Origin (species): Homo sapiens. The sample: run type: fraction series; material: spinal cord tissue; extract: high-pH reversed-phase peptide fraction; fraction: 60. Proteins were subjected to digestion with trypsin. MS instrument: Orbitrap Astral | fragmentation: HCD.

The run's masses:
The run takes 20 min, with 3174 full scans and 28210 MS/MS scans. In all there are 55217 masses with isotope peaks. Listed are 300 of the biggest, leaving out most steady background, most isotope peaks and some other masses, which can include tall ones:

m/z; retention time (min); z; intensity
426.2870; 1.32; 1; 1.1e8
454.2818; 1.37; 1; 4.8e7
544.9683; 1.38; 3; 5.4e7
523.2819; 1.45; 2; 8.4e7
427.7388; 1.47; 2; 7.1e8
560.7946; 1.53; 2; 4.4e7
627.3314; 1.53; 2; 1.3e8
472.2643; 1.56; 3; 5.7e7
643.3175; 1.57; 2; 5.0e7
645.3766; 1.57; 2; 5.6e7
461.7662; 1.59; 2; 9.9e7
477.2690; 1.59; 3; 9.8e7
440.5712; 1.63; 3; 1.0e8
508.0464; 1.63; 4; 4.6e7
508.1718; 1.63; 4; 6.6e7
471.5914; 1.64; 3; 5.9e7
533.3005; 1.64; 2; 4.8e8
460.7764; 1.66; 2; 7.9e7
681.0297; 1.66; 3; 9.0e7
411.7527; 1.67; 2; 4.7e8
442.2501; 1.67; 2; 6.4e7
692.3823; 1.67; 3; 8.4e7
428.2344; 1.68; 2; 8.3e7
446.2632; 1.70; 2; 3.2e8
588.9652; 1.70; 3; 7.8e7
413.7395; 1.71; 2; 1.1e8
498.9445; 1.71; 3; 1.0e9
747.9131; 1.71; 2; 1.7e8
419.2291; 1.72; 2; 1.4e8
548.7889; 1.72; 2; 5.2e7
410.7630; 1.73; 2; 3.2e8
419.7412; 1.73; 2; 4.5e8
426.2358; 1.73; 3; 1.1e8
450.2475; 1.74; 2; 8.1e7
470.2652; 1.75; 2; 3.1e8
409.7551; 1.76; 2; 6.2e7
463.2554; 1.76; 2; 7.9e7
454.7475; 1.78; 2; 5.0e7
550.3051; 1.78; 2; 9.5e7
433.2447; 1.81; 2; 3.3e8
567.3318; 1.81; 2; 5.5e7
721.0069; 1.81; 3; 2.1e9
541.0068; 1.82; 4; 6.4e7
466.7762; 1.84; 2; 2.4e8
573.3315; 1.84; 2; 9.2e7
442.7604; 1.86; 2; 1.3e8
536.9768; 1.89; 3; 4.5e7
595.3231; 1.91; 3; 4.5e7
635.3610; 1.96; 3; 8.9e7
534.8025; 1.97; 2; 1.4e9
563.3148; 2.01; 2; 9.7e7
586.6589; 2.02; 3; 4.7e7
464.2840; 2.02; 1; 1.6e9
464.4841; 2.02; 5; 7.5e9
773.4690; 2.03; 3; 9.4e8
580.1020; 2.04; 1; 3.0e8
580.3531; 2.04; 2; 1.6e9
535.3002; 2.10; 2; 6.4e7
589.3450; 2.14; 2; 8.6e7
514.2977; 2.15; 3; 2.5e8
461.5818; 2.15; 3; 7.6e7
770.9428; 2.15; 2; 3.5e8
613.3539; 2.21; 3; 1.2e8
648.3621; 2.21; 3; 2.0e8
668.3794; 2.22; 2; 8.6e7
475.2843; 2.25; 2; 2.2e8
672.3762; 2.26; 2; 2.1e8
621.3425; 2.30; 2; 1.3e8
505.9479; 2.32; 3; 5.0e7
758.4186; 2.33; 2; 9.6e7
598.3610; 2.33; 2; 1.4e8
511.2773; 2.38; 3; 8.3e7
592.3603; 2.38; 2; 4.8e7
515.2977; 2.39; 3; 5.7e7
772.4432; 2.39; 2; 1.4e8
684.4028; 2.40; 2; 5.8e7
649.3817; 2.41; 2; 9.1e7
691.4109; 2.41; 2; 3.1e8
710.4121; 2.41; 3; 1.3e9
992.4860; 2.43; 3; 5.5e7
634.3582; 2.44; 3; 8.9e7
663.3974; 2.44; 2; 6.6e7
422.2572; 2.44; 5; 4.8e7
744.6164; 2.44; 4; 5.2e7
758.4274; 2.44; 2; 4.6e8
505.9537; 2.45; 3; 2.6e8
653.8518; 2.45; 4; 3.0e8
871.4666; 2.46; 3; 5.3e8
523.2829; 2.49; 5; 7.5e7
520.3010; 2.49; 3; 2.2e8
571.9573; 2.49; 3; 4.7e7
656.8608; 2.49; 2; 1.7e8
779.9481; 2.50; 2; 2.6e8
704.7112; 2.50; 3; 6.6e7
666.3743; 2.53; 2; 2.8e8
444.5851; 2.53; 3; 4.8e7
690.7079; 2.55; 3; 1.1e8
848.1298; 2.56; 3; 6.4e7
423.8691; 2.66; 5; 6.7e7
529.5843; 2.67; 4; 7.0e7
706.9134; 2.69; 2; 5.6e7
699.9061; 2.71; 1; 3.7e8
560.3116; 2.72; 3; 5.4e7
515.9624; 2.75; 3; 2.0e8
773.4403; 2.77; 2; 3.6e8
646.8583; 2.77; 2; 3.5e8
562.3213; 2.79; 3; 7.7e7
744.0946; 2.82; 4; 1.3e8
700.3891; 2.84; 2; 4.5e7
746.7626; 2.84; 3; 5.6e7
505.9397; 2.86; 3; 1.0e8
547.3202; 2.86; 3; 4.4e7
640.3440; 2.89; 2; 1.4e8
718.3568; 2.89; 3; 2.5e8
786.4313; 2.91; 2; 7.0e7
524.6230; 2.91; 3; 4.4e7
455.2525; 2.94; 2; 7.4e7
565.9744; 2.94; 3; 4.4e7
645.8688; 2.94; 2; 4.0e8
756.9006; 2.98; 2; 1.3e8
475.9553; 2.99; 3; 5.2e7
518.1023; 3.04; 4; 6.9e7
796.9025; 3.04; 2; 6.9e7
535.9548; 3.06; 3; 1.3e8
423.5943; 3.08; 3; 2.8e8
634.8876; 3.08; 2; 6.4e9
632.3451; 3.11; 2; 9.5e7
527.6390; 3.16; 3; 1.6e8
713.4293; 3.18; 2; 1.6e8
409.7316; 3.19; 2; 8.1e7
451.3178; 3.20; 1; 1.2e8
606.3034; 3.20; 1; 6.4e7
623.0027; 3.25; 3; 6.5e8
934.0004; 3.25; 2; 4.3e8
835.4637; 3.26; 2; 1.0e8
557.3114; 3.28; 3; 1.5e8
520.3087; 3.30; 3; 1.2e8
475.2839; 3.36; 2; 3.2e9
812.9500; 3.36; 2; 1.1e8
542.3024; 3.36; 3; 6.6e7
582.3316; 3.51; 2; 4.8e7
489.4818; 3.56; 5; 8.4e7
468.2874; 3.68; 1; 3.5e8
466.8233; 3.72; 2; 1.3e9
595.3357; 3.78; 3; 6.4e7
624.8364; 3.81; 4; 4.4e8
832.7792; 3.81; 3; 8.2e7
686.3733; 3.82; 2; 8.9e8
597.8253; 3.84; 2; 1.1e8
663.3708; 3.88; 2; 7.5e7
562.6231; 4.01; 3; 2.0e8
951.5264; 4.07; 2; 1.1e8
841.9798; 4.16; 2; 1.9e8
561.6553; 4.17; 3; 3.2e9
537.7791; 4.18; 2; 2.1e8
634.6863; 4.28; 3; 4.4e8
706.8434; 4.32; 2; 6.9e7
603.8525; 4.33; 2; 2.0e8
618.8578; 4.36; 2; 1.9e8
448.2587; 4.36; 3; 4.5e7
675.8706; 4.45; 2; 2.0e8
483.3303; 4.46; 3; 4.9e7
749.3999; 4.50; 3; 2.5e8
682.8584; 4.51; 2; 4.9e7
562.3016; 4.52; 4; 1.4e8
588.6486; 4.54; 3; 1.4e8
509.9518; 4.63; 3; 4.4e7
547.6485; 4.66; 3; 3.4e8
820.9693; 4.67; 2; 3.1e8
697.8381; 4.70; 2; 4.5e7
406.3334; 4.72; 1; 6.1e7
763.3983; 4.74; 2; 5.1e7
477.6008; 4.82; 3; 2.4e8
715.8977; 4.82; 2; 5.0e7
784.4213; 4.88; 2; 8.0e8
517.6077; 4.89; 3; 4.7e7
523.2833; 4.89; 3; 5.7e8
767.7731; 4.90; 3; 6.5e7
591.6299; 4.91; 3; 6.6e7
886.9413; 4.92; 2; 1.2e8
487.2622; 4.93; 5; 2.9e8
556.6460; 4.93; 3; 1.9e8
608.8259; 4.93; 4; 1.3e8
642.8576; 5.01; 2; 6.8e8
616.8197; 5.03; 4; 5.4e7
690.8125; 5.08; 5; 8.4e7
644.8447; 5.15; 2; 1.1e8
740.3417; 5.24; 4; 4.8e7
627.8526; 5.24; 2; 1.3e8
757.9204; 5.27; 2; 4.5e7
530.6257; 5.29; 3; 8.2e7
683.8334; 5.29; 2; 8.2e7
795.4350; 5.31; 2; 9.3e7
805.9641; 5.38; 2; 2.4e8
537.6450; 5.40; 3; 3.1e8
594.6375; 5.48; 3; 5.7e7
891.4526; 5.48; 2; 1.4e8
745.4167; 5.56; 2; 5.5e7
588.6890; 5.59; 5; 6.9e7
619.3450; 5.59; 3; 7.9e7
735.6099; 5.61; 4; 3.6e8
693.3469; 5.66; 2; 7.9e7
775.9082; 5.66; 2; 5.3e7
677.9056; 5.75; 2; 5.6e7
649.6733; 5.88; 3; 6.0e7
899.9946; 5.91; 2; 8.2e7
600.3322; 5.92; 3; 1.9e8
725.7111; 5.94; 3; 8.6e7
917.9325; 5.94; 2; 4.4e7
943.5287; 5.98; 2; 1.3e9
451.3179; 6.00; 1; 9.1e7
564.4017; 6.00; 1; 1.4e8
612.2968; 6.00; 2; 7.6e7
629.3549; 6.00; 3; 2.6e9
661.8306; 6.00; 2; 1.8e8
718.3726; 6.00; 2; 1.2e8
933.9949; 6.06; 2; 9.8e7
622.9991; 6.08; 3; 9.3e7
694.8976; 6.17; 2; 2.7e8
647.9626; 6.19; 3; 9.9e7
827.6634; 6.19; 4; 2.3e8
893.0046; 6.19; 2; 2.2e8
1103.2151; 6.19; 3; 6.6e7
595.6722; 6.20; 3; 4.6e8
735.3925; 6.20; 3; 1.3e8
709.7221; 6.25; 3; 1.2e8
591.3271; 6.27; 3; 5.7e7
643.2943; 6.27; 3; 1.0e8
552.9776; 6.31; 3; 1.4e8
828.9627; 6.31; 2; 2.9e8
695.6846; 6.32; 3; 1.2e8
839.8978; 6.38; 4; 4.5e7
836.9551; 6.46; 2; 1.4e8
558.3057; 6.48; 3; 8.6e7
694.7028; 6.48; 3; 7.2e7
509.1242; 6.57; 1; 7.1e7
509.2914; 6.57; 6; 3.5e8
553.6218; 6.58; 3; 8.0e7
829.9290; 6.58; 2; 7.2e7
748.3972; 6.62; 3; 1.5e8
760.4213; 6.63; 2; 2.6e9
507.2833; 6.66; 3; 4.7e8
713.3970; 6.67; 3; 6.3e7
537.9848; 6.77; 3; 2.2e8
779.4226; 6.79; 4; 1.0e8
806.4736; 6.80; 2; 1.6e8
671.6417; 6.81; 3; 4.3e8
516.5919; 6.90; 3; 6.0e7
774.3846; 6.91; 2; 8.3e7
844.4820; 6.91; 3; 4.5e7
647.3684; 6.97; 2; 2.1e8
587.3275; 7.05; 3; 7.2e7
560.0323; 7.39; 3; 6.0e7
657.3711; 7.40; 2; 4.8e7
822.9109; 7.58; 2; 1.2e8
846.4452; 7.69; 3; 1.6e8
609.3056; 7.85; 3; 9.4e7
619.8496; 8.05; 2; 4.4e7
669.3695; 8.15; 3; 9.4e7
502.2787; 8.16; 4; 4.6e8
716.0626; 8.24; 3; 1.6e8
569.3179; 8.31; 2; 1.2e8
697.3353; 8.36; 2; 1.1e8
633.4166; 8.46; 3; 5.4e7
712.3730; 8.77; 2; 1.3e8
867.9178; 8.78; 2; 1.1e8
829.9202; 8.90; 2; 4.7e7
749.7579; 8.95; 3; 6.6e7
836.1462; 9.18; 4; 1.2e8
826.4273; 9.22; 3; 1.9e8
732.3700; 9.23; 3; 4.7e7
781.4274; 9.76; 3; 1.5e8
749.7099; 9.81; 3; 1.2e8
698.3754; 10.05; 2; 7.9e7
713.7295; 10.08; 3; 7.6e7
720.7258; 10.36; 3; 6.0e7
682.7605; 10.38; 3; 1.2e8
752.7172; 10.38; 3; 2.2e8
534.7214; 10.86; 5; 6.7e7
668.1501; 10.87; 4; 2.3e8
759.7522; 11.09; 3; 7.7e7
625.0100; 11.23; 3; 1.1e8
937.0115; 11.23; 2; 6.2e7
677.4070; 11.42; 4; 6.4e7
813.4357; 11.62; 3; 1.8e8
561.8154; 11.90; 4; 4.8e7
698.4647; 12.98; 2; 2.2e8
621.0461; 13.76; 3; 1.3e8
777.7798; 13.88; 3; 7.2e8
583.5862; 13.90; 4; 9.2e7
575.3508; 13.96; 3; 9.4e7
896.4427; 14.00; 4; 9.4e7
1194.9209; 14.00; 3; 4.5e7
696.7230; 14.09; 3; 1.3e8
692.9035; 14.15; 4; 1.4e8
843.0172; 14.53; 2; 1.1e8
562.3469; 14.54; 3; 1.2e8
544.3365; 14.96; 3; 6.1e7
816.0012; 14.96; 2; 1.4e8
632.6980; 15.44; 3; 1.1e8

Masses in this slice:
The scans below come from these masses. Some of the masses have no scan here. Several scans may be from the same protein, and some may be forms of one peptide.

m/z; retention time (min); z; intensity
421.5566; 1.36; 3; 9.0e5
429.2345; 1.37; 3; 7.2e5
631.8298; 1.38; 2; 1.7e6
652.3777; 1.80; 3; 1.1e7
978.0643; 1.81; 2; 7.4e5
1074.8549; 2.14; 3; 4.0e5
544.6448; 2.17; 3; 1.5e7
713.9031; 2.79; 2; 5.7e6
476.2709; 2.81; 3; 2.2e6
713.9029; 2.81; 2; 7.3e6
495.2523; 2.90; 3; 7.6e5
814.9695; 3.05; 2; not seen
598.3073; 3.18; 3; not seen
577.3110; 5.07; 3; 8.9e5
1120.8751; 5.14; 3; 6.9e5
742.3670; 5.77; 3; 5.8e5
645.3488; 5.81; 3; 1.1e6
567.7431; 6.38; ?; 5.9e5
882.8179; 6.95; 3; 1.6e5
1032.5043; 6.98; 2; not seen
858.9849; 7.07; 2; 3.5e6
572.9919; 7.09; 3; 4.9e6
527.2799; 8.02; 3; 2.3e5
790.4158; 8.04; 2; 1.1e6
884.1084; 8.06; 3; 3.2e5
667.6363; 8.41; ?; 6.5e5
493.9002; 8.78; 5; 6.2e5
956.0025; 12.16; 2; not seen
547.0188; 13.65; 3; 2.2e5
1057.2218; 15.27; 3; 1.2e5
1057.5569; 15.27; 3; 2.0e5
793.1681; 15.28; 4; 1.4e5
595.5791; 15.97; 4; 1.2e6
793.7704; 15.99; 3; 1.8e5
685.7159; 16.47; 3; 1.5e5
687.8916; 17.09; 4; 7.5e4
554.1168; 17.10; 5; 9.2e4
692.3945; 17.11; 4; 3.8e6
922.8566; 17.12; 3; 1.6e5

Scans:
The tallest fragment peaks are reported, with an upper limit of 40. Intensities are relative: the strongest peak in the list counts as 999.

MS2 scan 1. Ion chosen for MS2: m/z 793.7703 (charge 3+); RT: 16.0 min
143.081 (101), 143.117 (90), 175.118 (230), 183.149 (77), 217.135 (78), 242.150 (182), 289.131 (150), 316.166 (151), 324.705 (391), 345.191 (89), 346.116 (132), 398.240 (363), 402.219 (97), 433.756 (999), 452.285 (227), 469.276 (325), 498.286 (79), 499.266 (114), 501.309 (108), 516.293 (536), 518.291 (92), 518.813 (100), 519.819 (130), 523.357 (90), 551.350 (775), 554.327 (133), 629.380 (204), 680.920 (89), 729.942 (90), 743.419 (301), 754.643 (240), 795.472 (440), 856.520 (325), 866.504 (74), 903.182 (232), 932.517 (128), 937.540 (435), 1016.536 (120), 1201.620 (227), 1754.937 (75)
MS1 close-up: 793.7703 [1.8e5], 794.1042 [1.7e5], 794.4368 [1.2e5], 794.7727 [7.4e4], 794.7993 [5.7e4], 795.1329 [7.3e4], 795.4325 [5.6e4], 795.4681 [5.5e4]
Proposed sequence: (tmtpro)-FVPFAAVAAANC(cam)INIPLMR - very high
From: Sideroflexin-1 (SFXN1, Q9H9B4) (or a close relative)
Peaks accounted for:
143.081: int. AA
175.118: y1
242.150: int. AAV
289.131: y2-NH3
316.166: int. PFA
346.116: int. ANC(cam)
402.219: y3-NH3
452.285: b1
498.286: y4-H2O
499.266: y4-NH3
516.293: y4
523.357: a2
551.350: b2
629.380: y5
743.419: y6
795.472: b4
856.520: y7
866.504: b5
937.540: b6
1016.536: y8
1201.620: y10

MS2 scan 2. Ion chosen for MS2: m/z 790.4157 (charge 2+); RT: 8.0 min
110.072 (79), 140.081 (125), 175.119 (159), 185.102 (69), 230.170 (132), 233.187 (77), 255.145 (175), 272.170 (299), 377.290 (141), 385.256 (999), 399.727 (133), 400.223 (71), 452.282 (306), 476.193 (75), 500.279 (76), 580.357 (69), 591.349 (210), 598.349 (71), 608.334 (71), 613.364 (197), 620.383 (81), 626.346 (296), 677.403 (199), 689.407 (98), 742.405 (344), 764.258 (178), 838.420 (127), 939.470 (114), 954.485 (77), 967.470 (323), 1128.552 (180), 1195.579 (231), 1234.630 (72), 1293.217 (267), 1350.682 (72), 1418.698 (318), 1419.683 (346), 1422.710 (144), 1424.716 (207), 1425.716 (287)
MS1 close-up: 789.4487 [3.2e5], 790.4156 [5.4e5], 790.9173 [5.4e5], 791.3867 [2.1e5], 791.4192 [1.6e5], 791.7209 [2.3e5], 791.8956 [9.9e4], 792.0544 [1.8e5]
Proposed sequence: (tmtpro)-FSSPDEIDLPR - very high
From: Transport and Golgi organization protein 1 homolog (MIA3, Q5JRA6)
Peaks accounted for:
175.119: y1
255.145: y2-NH3
272.170: y2
385.256: y3
452.282: b1
500.279: y4
598.349: a3
608.334: b3-H2O
613.364: y5
626.346: b3
742.405: y6
838.420: b5
939.470: a6
954.485: y8
967.470: b6
1128.552: y10
1195.579: b8

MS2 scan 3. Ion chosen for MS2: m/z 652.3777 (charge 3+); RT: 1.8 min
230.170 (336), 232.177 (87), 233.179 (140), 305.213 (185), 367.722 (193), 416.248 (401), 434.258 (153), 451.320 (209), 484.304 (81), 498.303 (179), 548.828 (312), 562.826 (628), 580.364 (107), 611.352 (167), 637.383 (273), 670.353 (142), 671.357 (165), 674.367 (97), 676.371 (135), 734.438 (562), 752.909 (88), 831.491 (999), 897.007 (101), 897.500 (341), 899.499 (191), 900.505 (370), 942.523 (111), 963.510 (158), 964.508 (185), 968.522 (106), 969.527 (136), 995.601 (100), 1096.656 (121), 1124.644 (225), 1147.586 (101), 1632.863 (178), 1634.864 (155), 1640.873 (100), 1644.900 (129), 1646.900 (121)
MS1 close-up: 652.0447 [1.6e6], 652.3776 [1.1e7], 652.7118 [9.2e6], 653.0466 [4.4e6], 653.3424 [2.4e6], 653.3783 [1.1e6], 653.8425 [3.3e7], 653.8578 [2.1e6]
Proposed sequence: (tmtpro)-EK(tmtpro)EEPPGEK(tmtpro) - very high
From: Mitochondrial inner membrane m-AAA protease component AFG3L2 (AFG3L2, Q9Y4W6)
Peaks accounted for:
305.213: tag ion
367.722: y4²⁺
416.248: y5²⁺
434.258: b1
451.320: y1
498.303: b3²⁺
562.826: b4²⁺
580.364: y2
611.352: b5²⁺
637.383: y3
734.438: y4
752.909: b8²⁺
831.491: y5
942.523: y6-H2O
995.601: b3
1096.656: a4
1124.644: b4

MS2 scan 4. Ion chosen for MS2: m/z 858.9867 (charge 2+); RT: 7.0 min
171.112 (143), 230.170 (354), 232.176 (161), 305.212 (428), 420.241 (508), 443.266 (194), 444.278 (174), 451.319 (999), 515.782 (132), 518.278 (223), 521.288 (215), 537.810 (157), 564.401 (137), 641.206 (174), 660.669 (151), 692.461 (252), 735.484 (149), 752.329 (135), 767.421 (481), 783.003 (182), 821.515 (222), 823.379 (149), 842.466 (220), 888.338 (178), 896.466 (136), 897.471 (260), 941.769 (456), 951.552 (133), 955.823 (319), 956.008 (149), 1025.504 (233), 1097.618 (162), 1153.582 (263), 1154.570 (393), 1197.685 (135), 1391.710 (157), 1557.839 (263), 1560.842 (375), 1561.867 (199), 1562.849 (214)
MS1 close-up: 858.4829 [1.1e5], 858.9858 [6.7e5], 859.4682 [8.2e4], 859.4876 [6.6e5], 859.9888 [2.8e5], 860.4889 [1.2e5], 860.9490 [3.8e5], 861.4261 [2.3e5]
Proposed sequence: (tmtpro)-DTVFEEQIK(tmtpro) - very high
From: Unconventional myosin-Va (MYO5A, Q9Y4I1)
Peaks accounted for:
305.212: tag ion
420.241: b1
451.319: y1
521.288: b2
564.401: y2
692.461: y3
767.421: b4
821.515: y4
896.466: b5
1025.504: b6
1097.618: y6
1153.582: b7

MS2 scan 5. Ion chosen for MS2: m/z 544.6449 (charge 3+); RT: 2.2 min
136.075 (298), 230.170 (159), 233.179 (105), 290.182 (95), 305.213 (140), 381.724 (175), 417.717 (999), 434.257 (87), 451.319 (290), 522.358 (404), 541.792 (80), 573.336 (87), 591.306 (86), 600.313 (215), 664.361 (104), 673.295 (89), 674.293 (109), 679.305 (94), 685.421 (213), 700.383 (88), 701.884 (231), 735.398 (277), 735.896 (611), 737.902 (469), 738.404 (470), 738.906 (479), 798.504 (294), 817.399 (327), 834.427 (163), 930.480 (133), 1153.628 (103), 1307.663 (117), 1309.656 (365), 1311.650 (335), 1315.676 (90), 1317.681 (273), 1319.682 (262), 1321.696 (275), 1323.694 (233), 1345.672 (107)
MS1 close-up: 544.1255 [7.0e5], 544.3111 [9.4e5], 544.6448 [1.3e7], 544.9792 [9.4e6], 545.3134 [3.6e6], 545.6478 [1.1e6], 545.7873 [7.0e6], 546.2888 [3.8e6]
Proposed sequence: (tmtpro)-EREDLYAK(tmtpro) - very high
From: Early endosome antigen 1 (EEA1, Q15075)
Peaks accounted for:
136.075: imm(Y)
305.213: tag ion
417.717: b4²⁺
434.257: b1
451.319: y1
522.358: y2
573.336: b2-NH3
591.306: b7²⁺
685.421: y3
798.504: y4
817.399: b4-NH3
834.427: b4
930.480: b5-NH3

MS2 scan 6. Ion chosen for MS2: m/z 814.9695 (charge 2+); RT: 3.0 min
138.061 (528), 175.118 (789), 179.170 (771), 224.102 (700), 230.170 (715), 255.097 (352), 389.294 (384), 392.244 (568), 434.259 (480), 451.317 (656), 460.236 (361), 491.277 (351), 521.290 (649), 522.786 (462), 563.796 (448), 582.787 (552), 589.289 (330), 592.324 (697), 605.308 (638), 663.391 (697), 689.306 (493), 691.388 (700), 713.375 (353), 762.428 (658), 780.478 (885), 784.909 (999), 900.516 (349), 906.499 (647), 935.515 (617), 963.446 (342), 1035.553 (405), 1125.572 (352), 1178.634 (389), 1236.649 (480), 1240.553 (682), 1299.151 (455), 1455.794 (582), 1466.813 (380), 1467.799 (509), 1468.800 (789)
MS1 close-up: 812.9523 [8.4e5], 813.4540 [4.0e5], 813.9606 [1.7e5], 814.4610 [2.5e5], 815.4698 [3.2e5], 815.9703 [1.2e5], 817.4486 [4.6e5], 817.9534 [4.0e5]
Proposed sequence: (tmtpro)-ESAVASTEVK(tmtpro) - very high
From: Histone deacetylase 4 (HDAC4, P56524)
Peaks accounted for:
434.259: b1
451.317: y1
521.290: b2
592.324: b3
691.388: b4
762.428: b5
780.478: y4
1178.634: b9

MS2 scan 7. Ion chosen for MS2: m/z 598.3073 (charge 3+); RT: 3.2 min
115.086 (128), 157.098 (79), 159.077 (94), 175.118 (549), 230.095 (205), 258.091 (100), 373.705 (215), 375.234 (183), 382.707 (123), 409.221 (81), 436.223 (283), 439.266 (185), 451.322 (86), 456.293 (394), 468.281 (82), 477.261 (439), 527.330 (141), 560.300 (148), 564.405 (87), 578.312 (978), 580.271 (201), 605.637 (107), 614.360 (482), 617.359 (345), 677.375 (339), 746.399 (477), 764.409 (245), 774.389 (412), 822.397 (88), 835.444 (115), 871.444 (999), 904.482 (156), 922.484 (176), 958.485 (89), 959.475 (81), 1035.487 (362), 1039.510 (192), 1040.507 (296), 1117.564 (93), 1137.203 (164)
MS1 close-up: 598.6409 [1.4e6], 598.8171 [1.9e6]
Proposed sequence: (tmtpro)-GDTVSASPC(cam)SAPLAR - very high
From: Superkiller complex protein 2 (SKIC2, Q15477)
Peaks accounted for:
159.077: int. SA
175.118: y1
230.095: int. PC(cam)-CO
258.091: int. PC(cam)
436.223: y8²⁺
439.266: y4-NH3
456.293: y4
477.261: b2
527.330: y5
560.300: b3-H2O
578.312: b3
614.360: y6
677.375: b4
746.399: b5-H2O
764.409: b5
774.389: y7
835.444: b6
871.444: y8
904.482: b7-H2O
922.484: b7
958.485: y9

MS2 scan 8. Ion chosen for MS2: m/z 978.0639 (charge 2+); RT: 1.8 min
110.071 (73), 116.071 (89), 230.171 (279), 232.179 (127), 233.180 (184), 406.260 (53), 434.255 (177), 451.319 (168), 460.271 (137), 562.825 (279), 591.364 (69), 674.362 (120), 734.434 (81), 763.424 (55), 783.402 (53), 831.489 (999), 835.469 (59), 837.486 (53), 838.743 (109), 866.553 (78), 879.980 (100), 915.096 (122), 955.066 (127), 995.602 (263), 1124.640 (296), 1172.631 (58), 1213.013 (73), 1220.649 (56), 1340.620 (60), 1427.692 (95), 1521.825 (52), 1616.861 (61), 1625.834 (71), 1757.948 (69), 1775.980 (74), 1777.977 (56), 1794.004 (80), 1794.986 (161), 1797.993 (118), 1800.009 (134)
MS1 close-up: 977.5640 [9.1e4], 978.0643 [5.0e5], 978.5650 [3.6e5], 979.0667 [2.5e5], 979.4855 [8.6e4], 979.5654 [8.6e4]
Same neutral mass as scan 3, at another charge and at about the same time. Shared peaks include scan 3's b1, b3, b4, b4²⁺, y1, y4 and y5.
Proposed sequence: (tmtpro)-EK(tmtpro)EEPPGEK(tmtpro) - very high
From: Mitochondrial inner membrane m-AAA protease component AFG3L2 (AFG3L2, Q9Y4W6)
Peaks accounted for:
406.260: a1
434.255: b1
451.319: y1
562.825: b4²⁺
734.434: y4
831.489: y5
866.553: b2
995.602: b3
1124.640: b4

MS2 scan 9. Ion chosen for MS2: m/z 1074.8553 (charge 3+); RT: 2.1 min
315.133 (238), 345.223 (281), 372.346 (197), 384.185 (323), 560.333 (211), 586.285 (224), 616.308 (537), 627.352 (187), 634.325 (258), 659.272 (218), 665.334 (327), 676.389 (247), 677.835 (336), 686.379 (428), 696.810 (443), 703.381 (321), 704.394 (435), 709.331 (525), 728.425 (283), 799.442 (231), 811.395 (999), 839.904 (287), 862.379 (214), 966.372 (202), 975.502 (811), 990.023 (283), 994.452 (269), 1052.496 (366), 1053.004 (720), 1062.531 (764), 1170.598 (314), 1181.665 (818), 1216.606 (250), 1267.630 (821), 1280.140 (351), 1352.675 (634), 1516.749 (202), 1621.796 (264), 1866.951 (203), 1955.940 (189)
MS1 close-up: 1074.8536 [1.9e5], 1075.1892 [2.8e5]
Proposed sequence: (tmtpro)-GPTGSP(ox)GTSGPP(ox)GSAGPP(ox)GSP(ox)GPQGSTGPQGIR - very low or (tmtpro)-GPTGSP(ox)GTSGPP(ox)GSAGPP(ox)GSPGP(ox)QGSTGPQGIR - very low
From: Collagen alpha-2(V) chain (COL5A2, P05997), if the peptide is right
Fragments explained for the leading candidate:
345.223: y3
384.185: int. TGPQ
560.333: b3
627.352: y6
634.325: y13²⁺
676.389: a5
677.835: y14²⁺
686.379: b5-H2O
704.394: b5
811.395: y17²⁺
839.904: y18²⁺
975.502: b8
1052.496: y23²⁺
1053.004: y23²⁺ M+1
1062.531: b9
1216.606: b11
1267.630: y13
1621.796: y17

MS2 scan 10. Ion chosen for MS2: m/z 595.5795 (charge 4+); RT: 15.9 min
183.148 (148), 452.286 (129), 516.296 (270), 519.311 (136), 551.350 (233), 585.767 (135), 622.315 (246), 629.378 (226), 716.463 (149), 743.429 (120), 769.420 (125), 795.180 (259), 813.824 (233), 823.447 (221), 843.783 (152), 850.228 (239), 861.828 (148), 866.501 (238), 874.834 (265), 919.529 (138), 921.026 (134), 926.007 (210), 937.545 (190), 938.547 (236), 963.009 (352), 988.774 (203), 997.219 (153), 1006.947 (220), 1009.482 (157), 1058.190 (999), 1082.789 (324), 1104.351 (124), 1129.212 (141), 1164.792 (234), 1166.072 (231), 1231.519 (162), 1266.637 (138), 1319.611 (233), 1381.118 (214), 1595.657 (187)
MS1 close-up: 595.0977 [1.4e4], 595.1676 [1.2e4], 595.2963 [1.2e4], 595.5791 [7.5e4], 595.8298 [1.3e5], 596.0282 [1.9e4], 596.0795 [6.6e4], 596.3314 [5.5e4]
Same neutral mass as scan 1, at another charge and at about the same time. Recurring here: scan 1's b1, b2, b5, b6, y4, y5 and y6.
Proposed sequence: (tmtpro)-FVPFAAVAAANC(cam)INIPLMR - high
From: Sideroflexin-1 (SFXN1, Q9H9B4) (or a close relative)
Peaks accounted for:
452.286: b1
516.296: y4
551.350: b2
629.378: y5
743.429: y6
866.501: b5
919.529: b6-H2O
937.545: b6

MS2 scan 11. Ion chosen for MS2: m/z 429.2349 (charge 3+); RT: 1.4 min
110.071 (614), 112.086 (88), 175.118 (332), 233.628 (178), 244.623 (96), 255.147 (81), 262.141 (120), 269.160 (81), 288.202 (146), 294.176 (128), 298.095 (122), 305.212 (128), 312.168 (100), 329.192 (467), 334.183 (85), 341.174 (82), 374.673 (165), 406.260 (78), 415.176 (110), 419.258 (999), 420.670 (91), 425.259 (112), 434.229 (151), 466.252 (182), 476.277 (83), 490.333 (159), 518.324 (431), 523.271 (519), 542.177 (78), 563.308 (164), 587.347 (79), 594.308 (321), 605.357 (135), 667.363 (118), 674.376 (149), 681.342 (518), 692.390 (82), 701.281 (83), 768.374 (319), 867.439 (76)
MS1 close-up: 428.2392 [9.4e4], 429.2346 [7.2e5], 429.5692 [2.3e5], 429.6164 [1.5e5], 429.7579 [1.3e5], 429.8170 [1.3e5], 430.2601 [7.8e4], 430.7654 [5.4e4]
Proposed sequence: (tmtpro)-NVSSAGHGPR - very high
From: GRB2-associated-binding protein 2 (GAB2, Q9UQC2)
Peaks accounted for:
110.071: imm(H)
112.086: imm(R-NH3)
175.118: y1
233.628: y4²⁺
255.147: y2-NH3
262.141: y5²⁺
305.212: tag ion
312.168: y3-NH3
329.192: y3
341.174: y7²⁺
419.258: b1
434.229: y9²⁺
466.252: y4
490.333: a2
518.324: b2
523.271: y5
587.347: b3-H2O
594.308: y6
605.357: b3
674.376: b4-H2O
681.342: y7
692.390: b4
768.374: y8
867.439: y9

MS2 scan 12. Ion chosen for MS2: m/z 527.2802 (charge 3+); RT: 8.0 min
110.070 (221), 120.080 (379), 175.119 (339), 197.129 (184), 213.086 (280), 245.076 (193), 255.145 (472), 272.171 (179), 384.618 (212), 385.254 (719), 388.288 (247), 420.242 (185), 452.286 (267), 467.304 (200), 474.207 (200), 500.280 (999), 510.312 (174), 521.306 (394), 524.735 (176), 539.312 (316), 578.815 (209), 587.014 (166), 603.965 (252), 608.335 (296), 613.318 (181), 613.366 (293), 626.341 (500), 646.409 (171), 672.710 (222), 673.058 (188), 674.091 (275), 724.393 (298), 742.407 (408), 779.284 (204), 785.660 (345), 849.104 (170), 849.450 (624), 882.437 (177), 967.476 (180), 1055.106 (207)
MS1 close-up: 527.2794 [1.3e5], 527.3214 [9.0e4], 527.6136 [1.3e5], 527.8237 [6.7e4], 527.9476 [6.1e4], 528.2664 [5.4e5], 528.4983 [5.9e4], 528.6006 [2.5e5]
Same neutral mass as scan 2, in a different charge state and at about the same time. Recurring here: scan 2's b3, y1, y2, y3, y4, y5 and y6.
Proposed sequence: (tmtpro)-FSSPDEIDLPR - very high
From: Transport and Golgi organization protein 1 homolog (MIA3, Q5JRA6)
Peaks accounted for:
120.080: imm(F)
175.119: y1
213.086: int. PD
245.076: int. DE
255.145: y2-NH3
272.171: y2
385.254: y3
500.280: y4
521.306: b2-H2O
539.312: b2
608.335: b3-H2O
613.366: y5
626.341: b3
724.393: y6-H2O
742.407: y6

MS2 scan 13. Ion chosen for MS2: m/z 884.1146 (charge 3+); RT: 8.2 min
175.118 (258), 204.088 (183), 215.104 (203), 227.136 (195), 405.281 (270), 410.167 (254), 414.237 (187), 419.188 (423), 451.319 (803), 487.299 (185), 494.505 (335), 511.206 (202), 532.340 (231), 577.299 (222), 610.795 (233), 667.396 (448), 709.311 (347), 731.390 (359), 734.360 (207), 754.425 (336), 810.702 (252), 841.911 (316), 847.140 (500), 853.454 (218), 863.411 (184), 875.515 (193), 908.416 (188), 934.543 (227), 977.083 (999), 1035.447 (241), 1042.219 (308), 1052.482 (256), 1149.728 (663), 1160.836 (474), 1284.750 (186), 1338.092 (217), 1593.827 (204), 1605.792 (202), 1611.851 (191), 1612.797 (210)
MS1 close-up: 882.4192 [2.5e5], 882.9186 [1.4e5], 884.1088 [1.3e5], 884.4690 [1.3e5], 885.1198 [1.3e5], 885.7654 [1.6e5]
Proposed sequence: (tmtpro)-C(cam)DEQASGLTSLDLTTSSEK(tmtpro) - high
From: Superkiller complex protein 2 (SKIC2, Q15477)
Peaks accounted for:
451.319: y1
667.396: y3
709.311: b3
754.425: y4
908.416: b5
1035.447: b7-NH3
1052.482: b7

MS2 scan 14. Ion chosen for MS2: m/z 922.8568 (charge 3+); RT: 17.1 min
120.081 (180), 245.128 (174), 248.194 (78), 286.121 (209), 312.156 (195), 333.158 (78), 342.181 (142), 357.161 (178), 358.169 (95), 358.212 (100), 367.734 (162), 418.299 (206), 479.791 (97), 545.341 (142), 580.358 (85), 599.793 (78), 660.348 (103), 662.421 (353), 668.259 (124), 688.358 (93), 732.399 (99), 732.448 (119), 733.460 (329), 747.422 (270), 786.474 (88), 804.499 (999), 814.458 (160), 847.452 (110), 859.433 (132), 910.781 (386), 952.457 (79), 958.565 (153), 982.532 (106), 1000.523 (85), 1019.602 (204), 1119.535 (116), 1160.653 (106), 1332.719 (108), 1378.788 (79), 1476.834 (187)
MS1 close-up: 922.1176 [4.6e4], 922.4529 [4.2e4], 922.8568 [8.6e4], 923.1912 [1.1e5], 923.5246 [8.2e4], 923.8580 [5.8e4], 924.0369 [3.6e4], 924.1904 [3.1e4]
Proposed sequence: (tmtpro)-ILMAAPGMAIPPFIMNTLEK(tmtpro) - high
From: Sideroflexin-1 (SFXN1, Q9H9B4)
Peaks accounted for:
120.081: imm(F)
245.128: int. PF
286.121: int. PGM
342.181: int. PPF
357.161: int. APGM
358.212: int. PFI
418.299: b1
580.358: y2
662.421: b3
733.460: b4
747.422: y10²⁺
786.474: b5-H2O
804.499: b5
958.565: b7
1160.653: b9
1378.788: y9-H2O
1476.834: y10-NH3

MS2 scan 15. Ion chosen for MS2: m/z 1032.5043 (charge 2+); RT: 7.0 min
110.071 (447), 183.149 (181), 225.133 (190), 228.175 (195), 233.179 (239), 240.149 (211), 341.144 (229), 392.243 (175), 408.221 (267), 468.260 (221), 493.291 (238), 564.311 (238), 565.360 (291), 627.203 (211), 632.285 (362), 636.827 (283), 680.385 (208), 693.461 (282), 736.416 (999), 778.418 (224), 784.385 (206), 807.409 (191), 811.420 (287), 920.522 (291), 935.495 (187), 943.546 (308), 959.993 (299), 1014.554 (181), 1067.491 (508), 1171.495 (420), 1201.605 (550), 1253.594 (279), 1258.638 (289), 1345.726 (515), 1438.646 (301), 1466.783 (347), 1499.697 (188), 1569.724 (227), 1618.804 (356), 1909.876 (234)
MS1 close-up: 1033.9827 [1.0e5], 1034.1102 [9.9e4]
Proposed sequence: (tmtpro)-STNEAMEWMN(deam)NK(tmtpro) - high
From: Heat shock 70 kDa protein 4 (HSPA4, P34932)
Peaks accounted for:
392.243: b1
493.291: b2
565.360: y2
680.385: y3
807.409: b5
811.420: y4
1067.491: b7

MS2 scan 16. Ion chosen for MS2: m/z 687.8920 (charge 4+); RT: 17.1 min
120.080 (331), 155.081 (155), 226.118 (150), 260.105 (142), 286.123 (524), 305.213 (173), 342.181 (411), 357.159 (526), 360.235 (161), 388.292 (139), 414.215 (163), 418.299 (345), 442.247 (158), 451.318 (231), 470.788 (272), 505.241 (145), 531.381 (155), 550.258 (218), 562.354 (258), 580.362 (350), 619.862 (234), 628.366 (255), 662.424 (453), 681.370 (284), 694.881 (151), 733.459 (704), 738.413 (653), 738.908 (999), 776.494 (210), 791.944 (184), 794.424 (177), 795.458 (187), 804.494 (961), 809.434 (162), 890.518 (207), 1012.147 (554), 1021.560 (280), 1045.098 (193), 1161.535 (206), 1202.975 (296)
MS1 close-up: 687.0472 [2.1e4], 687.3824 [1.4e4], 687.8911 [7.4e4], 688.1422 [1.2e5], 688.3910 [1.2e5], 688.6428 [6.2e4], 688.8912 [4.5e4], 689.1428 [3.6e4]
Relative to scan 14, this peptide measures about 18.01 Da lighter. Shared peaks include that scan's b1, b3, b4, b5 and y2. Moved by the same mass, divided by the ion's charge: scan 14's y10²⁺ to 738.413.
Proposed sequence: (tmtpro)-ILMAAPGMAIPPFIMNT(-h2o)LEK(tmtpro) - high
From: Sideroflexin-1 (SFXN1, Q9H9B4)
Peaks accounted for:
120.080: imm(F)
155.081: int. PG
226.118: int. APG
260.105: int. GMA
286.123: int. PGM
305.213: tag ion
342.181: int. PPF
357.159: int. APGM
418.299: b1
451.318: y1
531.381: b2
562.354: y2-H2O
580.362: y2
662.424: b3
681.370: y9-NH3²⁺
733.459: b4
738.413: y10²⁺
804.494: b5
890.518: y5
1021.560: y6

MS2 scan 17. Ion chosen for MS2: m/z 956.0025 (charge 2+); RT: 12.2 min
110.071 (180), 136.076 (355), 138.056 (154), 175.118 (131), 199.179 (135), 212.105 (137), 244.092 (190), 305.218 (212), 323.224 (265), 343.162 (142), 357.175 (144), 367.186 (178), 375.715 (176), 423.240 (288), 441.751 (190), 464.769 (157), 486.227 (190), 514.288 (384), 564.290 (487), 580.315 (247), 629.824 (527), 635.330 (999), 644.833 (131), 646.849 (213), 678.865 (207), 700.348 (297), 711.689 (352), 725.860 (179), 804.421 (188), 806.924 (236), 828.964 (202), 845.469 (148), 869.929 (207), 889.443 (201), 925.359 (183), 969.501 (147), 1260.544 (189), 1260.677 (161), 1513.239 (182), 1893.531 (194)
Proposed sequence: (tmtpro)-SGDAPLTVNELGTAYV - low
From: Sideroflexin-1 (SFXN1, Q9H9B4), if the peptide is right
Peaks accounted for:
136.076: imm(Y)
244.092: int. GDA
343.162: int. VNE
357.175: int. NEL
564.290: b3
635.330: b4
845.469: b6

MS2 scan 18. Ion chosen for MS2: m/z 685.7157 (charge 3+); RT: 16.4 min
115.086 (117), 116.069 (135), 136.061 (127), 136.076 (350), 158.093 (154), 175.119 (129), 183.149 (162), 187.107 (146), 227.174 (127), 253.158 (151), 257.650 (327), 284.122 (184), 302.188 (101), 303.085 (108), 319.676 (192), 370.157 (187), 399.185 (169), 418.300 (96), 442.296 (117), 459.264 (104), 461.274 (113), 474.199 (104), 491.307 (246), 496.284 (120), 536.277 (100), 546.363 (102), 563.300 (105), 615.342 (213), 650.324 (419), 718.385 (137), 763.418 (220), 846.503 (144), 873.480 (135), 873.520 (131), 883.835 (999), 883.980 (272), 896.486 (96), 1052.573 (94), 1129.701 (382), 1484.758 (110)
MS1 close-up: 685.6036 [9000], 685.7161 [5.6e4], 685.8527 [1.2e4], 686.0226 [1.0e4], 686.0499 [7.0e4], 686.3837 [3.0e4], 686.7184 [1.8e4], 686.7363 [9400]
Proposed sequence: (tmtpro)-AC(cam)NIYPLSFLLNLGR - high
From: Sodium/hydrogen exchanger 9 (SLC9A9, Q8IVB4)
Peaks accounted for:
136.076: imm(Y)
158.093: y1-NH3
175.119: y1
459.264: y4
536.277: b2
650.324: b3
763.418: b4

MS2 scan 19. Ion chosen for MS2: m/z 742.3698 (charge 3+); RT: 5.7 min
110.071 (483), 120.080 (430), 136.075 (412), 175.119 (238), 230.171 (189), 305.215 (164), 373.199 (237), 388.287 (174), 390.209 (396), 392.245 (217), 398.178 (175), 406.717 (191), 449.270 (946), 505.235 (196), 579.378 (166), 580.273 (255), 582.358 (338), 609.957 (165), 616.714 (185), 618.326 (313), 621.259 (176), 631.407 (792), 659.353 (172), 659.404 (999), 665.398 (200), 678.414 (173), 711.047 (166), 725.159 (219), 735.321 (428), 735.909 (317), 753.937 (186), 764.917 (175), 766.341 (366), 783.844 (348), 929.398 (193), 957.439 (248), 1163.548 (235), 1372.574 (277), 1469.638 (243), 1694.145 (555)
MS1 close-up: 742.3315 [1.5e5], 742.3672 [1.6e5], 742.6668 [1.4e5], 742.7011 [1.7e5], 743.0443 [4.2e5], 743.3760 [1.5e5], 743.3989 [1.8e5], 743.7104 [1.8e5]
Proposed sequence: (tmtpro)-SGPLPPGGWDDSHLDSAGR - very high
From: Acetyl-coenzyme A transporter 1 (SLC33A1, O00400)
Peaks accounted for:
110.071: imm(H)
175.119: y1
305.215: tag ion
390.209: y4
392.245: b1
449.270: b2
505.235: y5
618.326: y6
621.259: y11-NH3²⁺
631.407: a4
659.404: b4
735.321: y14²⁺
783.844: y15²⁺
957.439: y9
1372.574: y13
1469.638: y14

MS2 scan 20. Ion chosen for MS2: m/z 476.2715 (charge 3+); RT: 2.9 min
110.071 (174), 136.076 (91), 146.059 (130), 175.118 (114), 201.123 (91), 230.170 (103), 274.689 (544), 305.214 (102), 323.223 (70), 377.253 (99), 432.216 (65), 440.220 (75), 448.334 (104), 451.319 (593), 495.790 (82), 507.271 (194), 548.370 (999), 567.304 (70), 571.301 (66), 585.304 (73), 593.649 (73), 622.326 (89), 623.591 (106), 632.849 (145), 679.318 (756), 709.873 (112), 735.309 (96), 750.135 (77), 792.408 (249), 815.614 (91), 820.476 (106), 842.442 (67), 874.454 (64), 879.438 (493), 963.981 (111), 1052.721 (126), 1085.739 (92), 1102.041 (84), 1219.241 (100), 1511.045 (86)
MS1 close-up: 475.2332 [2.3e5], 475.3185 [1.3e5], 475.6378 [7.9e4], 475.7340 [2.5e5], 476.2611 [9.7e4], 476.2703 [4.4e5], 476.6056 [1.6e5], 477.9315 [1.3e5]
Proposed sequence: (tmtpro)-SN(deam)GDLSPK(tmtpro) - very high
From: MARCKS-related protein (MARCKSL1, P49006)
Peaks accounted for:
201.123: int. LS
274.689: y2²⁺
305.214: tag ion
451.319: y1
507.271: b2
548.370: y2
679.318: b4
792.408: b5
879.438: b6

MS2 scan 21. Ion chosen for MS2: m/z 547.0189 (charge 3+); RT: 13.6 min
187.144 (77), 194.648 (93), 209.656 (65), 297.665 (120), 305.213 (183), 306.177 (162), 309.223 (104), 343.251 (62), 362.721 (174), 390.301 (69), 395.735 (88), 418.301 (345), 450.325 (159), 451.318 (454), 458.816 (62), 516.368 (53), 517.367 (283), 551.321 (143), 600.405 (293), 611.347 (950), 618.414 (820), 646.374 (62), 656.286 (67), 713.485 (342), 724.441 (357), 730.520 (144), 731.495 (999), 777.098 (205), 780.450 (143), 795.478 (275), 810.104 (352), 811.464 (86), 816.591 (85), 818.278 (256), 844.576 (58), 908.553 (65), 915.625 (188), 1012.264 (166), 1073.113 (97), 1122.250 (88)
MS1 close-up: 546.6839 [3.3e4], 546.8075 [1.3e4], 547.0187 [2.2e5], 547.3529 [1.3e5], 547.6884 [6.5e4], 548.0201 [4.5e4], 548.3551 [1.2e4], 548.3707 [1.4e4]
Proposed sequence: (tmtpro)-LVTLLALC(cam)K(tmtpro) - very high
From: Multimerin-2 (MMRN2, Q9H8L6)
Peaks accounted for:
297.665: y2-NH3²⁺
305.213: tag ion
306.177: y2²⁺
362.721: y3²⁺
390.301: a1
418.301: b1
451.318: y1
517.367: b2
600.405: b3-H2O
611.347: y2
618.414: b3
713.485: b4-H2O
724.441: y3
731.495: b4
795.478: y4
816.591: a5
844.576: b5
908.553: y5
915.625: b6

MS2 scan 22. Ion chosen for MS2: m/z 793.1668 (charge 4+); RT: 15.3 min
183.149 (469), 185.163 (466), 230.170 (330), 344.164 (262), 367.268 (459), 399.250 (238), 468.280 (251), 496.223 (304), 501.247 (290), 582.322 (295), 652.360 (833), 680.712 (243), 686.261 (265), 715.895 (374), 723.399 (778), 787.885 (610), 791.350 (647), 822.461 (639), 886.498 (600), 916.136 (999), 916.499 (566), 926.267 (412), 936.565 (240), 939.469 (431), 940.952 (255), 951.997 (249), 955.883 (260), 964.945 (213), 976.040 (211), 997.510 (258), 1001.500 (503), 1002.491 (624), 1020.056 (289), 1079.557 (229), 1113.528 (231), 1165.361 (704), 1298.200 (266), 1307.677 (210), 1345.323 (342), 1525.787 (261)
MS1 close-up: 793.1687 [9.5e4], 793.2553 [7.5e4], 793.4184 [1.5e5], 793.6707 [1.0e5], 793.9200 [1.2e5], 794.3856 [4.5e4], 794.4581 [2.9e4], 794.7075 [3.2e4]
Proposed sequence: (tmtpro)-EFAAVLQDEPLQPLALEPLTEEEQR - high
From: GRB10-interacting GYF protein 1 (GIGYF1, O75420)
Peaks accounted for:
501.247: y8²⁺
652.360: b3
723.399: b4
791.350: y6
822.461: b5
1307.677: b9

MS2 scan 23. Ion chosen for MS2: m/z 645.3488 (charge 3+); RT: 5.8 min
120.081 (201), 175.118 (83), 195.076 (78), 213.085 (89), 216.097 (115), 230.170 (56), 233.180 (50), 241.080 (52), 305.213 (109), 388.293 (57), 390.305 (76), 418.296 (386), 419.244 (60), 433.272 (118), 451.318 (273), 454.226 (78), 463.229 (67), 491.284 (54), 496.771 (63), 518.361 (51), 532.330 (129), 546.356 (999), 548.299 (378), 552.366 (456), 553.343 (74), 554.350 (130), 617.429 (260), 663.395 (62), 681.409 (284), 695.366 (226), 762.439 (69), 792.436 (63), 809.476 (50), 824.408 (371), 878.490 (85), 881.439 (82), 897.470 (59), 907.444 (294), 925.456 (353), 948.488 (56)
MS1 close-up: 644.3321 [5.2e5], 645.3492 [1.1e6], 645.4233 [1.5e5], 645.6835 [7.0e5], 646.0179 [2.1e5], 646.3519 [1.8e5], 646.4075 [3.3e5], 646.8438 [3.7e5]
Proposed sequence: (tmtpro)-QDFETLSQETK(tmtpro) - very high
From: Early endosome antigen 1 (EEA1, Q15075)
Peaks accounted for:
120.081: imm(F)
216.097: int. SQ
305.213: tag ion
433.272: b1
451.318: y1
548.299: b2
552.366: y2
663.395: y3-H2O
681.409: y3
695.366: b3
792.436: y4-NH3
824.408: b4
878.490: y5-H2O
907.444: b5-H2O
925.456: b5

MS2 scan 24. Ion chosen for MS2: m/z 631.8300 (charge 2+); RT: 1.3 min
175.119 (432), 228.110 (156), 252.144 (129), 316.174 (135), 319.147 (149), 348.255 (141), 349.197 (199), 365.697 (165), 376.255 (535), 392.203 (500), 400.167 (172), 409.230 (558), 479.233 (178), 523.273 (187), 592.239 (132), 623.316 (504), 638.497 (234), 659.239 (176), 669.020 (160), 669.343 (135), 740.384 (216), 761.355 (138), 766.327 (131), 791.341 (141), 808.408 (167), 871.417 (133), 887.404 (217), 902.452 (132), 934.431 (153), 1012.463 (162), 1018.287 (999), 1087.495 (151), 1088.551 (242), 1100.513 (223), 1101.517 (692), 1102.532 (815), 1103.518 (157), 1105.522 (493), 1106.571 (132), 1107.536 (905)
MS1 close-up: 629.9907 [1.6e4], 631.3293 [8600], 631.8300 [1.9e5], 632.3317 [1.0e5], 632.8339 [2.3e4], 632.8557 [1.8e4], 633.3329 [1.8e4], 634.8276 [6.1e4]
Proposed sequence: (tmtpro)-ASYNNPHR - high
From: UV excision repair protein RAD23 homolog A (RAD23A, P54725)
Peaks accounted for:
175.119: y1
348.255: a1
376.255: b1
392.203: y3-NH3
409.230: y3
523.273: y4
623.316: precursor-NH3²⁺
740.384: b4
887.404: y7
1088.551: b7

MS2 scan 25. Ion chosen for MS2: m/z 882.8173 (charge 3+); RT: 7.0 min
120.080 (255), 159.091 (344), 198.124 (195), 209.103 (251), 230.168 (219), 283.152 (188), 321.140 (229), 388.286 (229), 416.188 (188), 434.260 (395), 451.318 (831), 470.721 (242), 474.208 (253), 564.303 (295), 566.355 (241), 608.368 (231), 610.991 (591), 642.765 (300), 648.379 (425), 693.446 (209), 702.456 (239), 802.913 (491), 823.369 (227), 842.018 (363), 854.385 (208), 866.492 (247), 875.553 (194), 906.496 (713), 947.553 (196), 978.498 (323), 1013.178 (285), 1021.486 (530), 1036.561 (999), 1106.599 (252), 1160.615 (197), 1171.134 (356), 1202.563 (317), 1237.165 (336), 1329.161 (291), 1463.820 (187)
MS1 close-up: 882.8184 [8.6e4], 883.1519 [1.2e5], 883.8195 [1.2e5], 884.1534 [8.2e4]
Proposed sequence: (tmtpro)-EC(cam)DGTPIK(tmtpro)EDTLIDK(tmtpro) - high
From: Sodium channel protein type 2 subunit alpha (SCN2A, Q99250)
Peaks accounted for:
434.260: b1
451.318: y1
566.355: y2
842.018: y9²⁺
875.553: y5-H2O

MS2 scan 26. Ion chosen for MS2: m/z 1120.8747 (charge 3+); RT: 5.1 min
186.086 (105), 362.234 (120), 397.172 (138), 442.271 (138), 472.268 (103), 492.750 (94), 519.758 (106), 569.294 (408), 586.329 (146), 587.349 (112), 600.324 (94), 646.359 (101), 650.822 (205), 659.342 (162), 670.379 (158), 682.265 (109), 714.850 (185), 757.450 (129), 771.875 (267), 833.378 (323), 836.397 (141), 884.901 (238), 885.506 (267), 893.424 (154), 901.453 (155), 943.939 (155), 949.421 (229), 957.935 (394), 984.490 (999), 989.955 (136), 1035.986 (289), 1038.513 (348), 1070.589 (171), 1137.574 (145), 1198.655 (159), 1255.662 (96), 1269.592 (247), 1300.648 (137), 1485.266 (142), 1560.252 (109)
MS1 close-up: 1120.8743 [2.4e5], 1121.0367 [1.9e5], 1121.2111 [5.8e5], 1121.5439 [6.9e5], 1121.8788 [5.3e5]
Proposed sequence: (tmtpro)-GPQGLQGQQGGAGPTGPP(ox)GEP(ox)GDP(ox)GPMGPIGSR - very low or (tmtpro)-GPQGLQGQQGGAGPTGPP(ox)GEP(ox)GDPGPM(ox)GPIGSR - very low
From: Collagen alpha-2(V) chain (COL5A2, P05997), if the peptide is right
Fragments explained for the leading candidate:
186.086: int. QG
362.234: b1
397.172: int. PP(ox)GE
492.750: y10²⁺
569.294: y6-NH3
586.329: y6
587.349: b3
757.450: b5
833.378: y17²⁺
885.506: b6
984.490: y10
1070.589: b8
1198.655: b9
1255.662: b10
1269.592: y13

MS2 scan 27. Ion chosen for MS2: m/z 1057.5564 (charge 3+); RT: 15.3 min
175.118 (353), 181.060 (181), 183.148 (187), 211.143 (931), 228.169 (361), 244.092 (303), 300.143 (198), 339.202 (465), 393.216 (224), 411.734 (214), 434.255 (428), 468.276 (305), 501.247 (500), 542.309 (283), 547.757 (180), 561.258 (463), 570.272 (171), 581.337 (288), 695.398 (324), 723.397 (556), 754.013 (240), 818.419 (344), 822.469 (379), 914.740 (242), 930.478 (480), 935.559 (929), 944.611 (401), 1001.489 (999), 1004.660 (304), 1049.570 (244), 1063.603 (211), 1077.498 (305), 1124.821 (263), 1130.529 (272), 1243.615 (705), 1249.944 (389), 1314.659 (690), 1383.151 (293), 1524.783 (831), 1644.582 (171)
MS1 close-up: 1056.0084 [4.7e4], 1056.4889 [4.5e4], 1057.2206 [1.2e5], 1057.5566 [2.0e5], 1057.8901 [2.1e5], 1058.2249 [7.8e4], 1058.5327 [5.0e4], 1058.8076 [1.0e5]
Proposed sequence: (tmtpro)-EFAAVLQDEPLQPLALEPLTEEEQR selected as M+1 - very high
From: GRB10-interacting GYF protein 1 (GIGYF1, O75420)
Peaks accounted for:
175.118: y1
183.148: int. PL-CO
211.143: int. PL
244.092: int. QD
339.202: int. PLQ
434.255: b1
501.247: y8²⁺
561.258: y4
570.272: int. PLTEE
695.398: a4
723.397: b4
818.419: y14-NH3²⁺
822.469: b5
935.559: b6
1001.489: y8
1063.603: b7
1130.529: y9
1243.615: y10
1314.659: y11
1524.783: y13

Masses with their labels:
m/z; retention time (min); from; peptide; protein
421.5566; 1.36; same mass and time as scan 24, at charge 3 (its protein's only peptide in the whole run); (tmtpro)-ASYNNPHR; RAD23A (rests on one peptide)
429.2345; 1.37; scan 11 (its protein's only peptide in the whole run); (tmtpro)-NVSSAGHGPR; GAB2 (rests on one peptide)
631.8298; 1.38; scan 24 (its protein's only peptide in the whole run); (tmtpro)-ASYNNPHR; RAD23A (rests on one peptide)
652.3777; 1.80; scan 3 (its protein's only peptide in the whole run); (tmtpro)-EK(tmtpro)EEPPGEK(tmtpro); AFG3L2 (rests on one peptide)
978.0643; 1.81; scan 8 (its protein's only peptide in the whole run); (tmtpro)-EK(tmtpro)EEPPGEK(tmtpro); AFG3L2 (rests on one peptide)
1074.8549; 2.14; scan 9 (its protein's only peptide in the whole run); (tmtpro)-GPTGSP(ox)GTSGPP(ox)GSAGPP(ox)GSP(ox)GPQGSTGPQGIR (only a guess); COL5A2, if the peptide is right (rests on one peptide)
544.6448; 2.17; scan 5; (tmtpro)-EREDLYAK(tmtpro); EEA1
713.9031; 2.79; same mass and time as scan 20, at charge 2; (tmtpro)-SN(deam)GDLSPK(tmtpro); MARCKSL1
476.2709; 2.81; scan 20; (tmtpro)-SN(deam)GDLSPK(tmtpro); MARCKSL1
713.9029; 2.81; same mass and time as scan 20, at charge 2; (tmtpro)-SN(deam)GDLSPK(tmtpro); MARCKSL1
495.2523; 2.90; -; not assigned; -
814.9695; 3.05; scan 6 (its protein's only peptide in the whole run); (tmtpro)-ESAVASTEVK(tmtpro); HDAC4 (rests on one peptide)
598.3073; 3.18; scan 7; (tmtpro)-GDTVSASPC(cam)SAPLAR; SKIC2
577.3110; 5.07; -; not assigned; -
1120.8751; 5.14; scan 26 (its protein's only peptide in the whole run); (tmtpro)-GPQGLQGQQGGAGPTGPP(ox)GEP(ox)GDP(ox)GPMGPIGSR (only a guess); COL5A2, if the peptide is right (rests on one peptide)
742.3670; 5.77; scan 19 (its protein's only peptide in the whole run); (tmtpro)-SGPLPPGGWDDSHLDSAGR; SLC33A1 (rests on one peptide)
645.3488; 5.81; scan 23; (tmtpro)-QDFETLSQETK(tmtpro); EEA1
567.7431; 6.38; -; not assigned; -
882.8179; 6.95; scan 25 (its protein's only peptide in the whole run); (tmtpro)-EC(cam)DGTPIK(tmtpro)EDTLIDK(tmtpro); SCN2A (rests on one peptide)
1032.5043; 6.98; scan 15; (tmtpro)-STNEAMEWMN(deam)NK(tmtpro); HSPA4
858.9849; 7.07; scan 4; (tmtpro)-DTVFEEQIK(tmtpro); MYO5A
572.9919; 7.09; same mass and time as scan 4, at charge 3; (tmtpro)-DTVFEEQIK(tmtpro); MYO5A
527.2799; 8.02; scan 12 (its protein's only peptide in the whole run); (tmtpro)-FSSPDEIDLPR; MIA3 (rests on one peptide)
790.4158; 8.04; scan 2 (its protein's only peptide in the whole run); (tmtpro)-FSSPDEIDLPR; MIA3 (rests on one peptide)
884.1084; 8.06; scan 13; (tmtpro)-C(cam)DEQASGLTSLDLTTSSEK(tmtpro); SKIC2
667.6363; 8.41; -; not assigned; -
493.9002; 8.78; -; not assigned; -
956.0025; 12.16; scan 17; (tmtpro)-SGDAPLTVNELGTAYV (uncertain); SFXN1, if the peptide is right
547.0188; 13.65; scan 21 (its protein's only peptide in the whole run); (tmtpro)-LVTLLALC(cam)K(tmtpro); MMRN2 (rests on one peptide)
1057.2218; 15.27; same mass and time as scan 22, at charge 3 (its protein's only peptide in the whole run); (tmtpro)-EFAAVLQDEPLQPLALEPLTEEEQR; GIGYF1 (rests on one peptide)
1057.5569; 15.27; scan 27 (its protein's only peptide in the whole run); (tmtpro)-EFAAVLQDEPLQPLALEPLTEEEQR selected as M+1; GIGYF1 (rests on one peptide)
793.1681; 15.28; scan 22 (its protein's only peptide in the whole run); (tmtpro)-EFAAVLQDEPLQPLALEPLTEEEQR; GIGYF1 (rests on one peptide)
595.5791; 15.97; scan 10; (tmtpro)-FVPFAAVAAANC(cam)INIPLMR; SFXN1 (or a close relative)
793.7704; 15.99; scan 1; (tmtpro)-FVPFAAVAAANC(cam)INIPLMR; SFXN1 (or a close relative)
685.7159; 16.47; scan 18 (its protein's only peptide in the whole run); (tmtpro)-AC(cam)NIYPLSFLLNLGR; SLC9A9 (rests on one peptide)
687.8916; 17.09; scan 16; (tmtpro)-ILMAAPGMAIPPFIMNT(-h2o)LEK(tmtpro); SFXN1
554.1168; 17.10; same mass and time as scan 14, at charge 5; (tmtpro)-ILMAAPGMAIPPFIMNTLEK(tmtpro); SFXN1
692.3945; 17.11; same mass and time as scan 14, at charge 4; (tmtpro)-ILMAAPGMAIPPFIMNTLEK(tmtpro); SFXN1
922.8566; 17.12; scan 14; (tmtpro)-ILMAAPGMAIPPFIMNTLEK(tmtpro); SFXN1

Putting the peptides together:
- Scans 1, 10, 14 and 16: 2 peptides of Sideroflexin-1 (SFXN1, Q9H9B4). These scans cover residues 179-197 and 234-253 of its 322 residues. 1 of the peptides could also come from a close relative. Scan 17 may belong here too.
- Scans 5 and 23: 2 peptides of Early endosome antigen 1 (EEA1, Q15075). These scans cover residues 545-552 and 814-824 of its 1411 residues.
- Scans 7 and 13: 2 peptides of Superkiller complex protein 2 (SKIC2, Q15477). These scans cover residues 239-253 and 579-597 of its 1246 residues.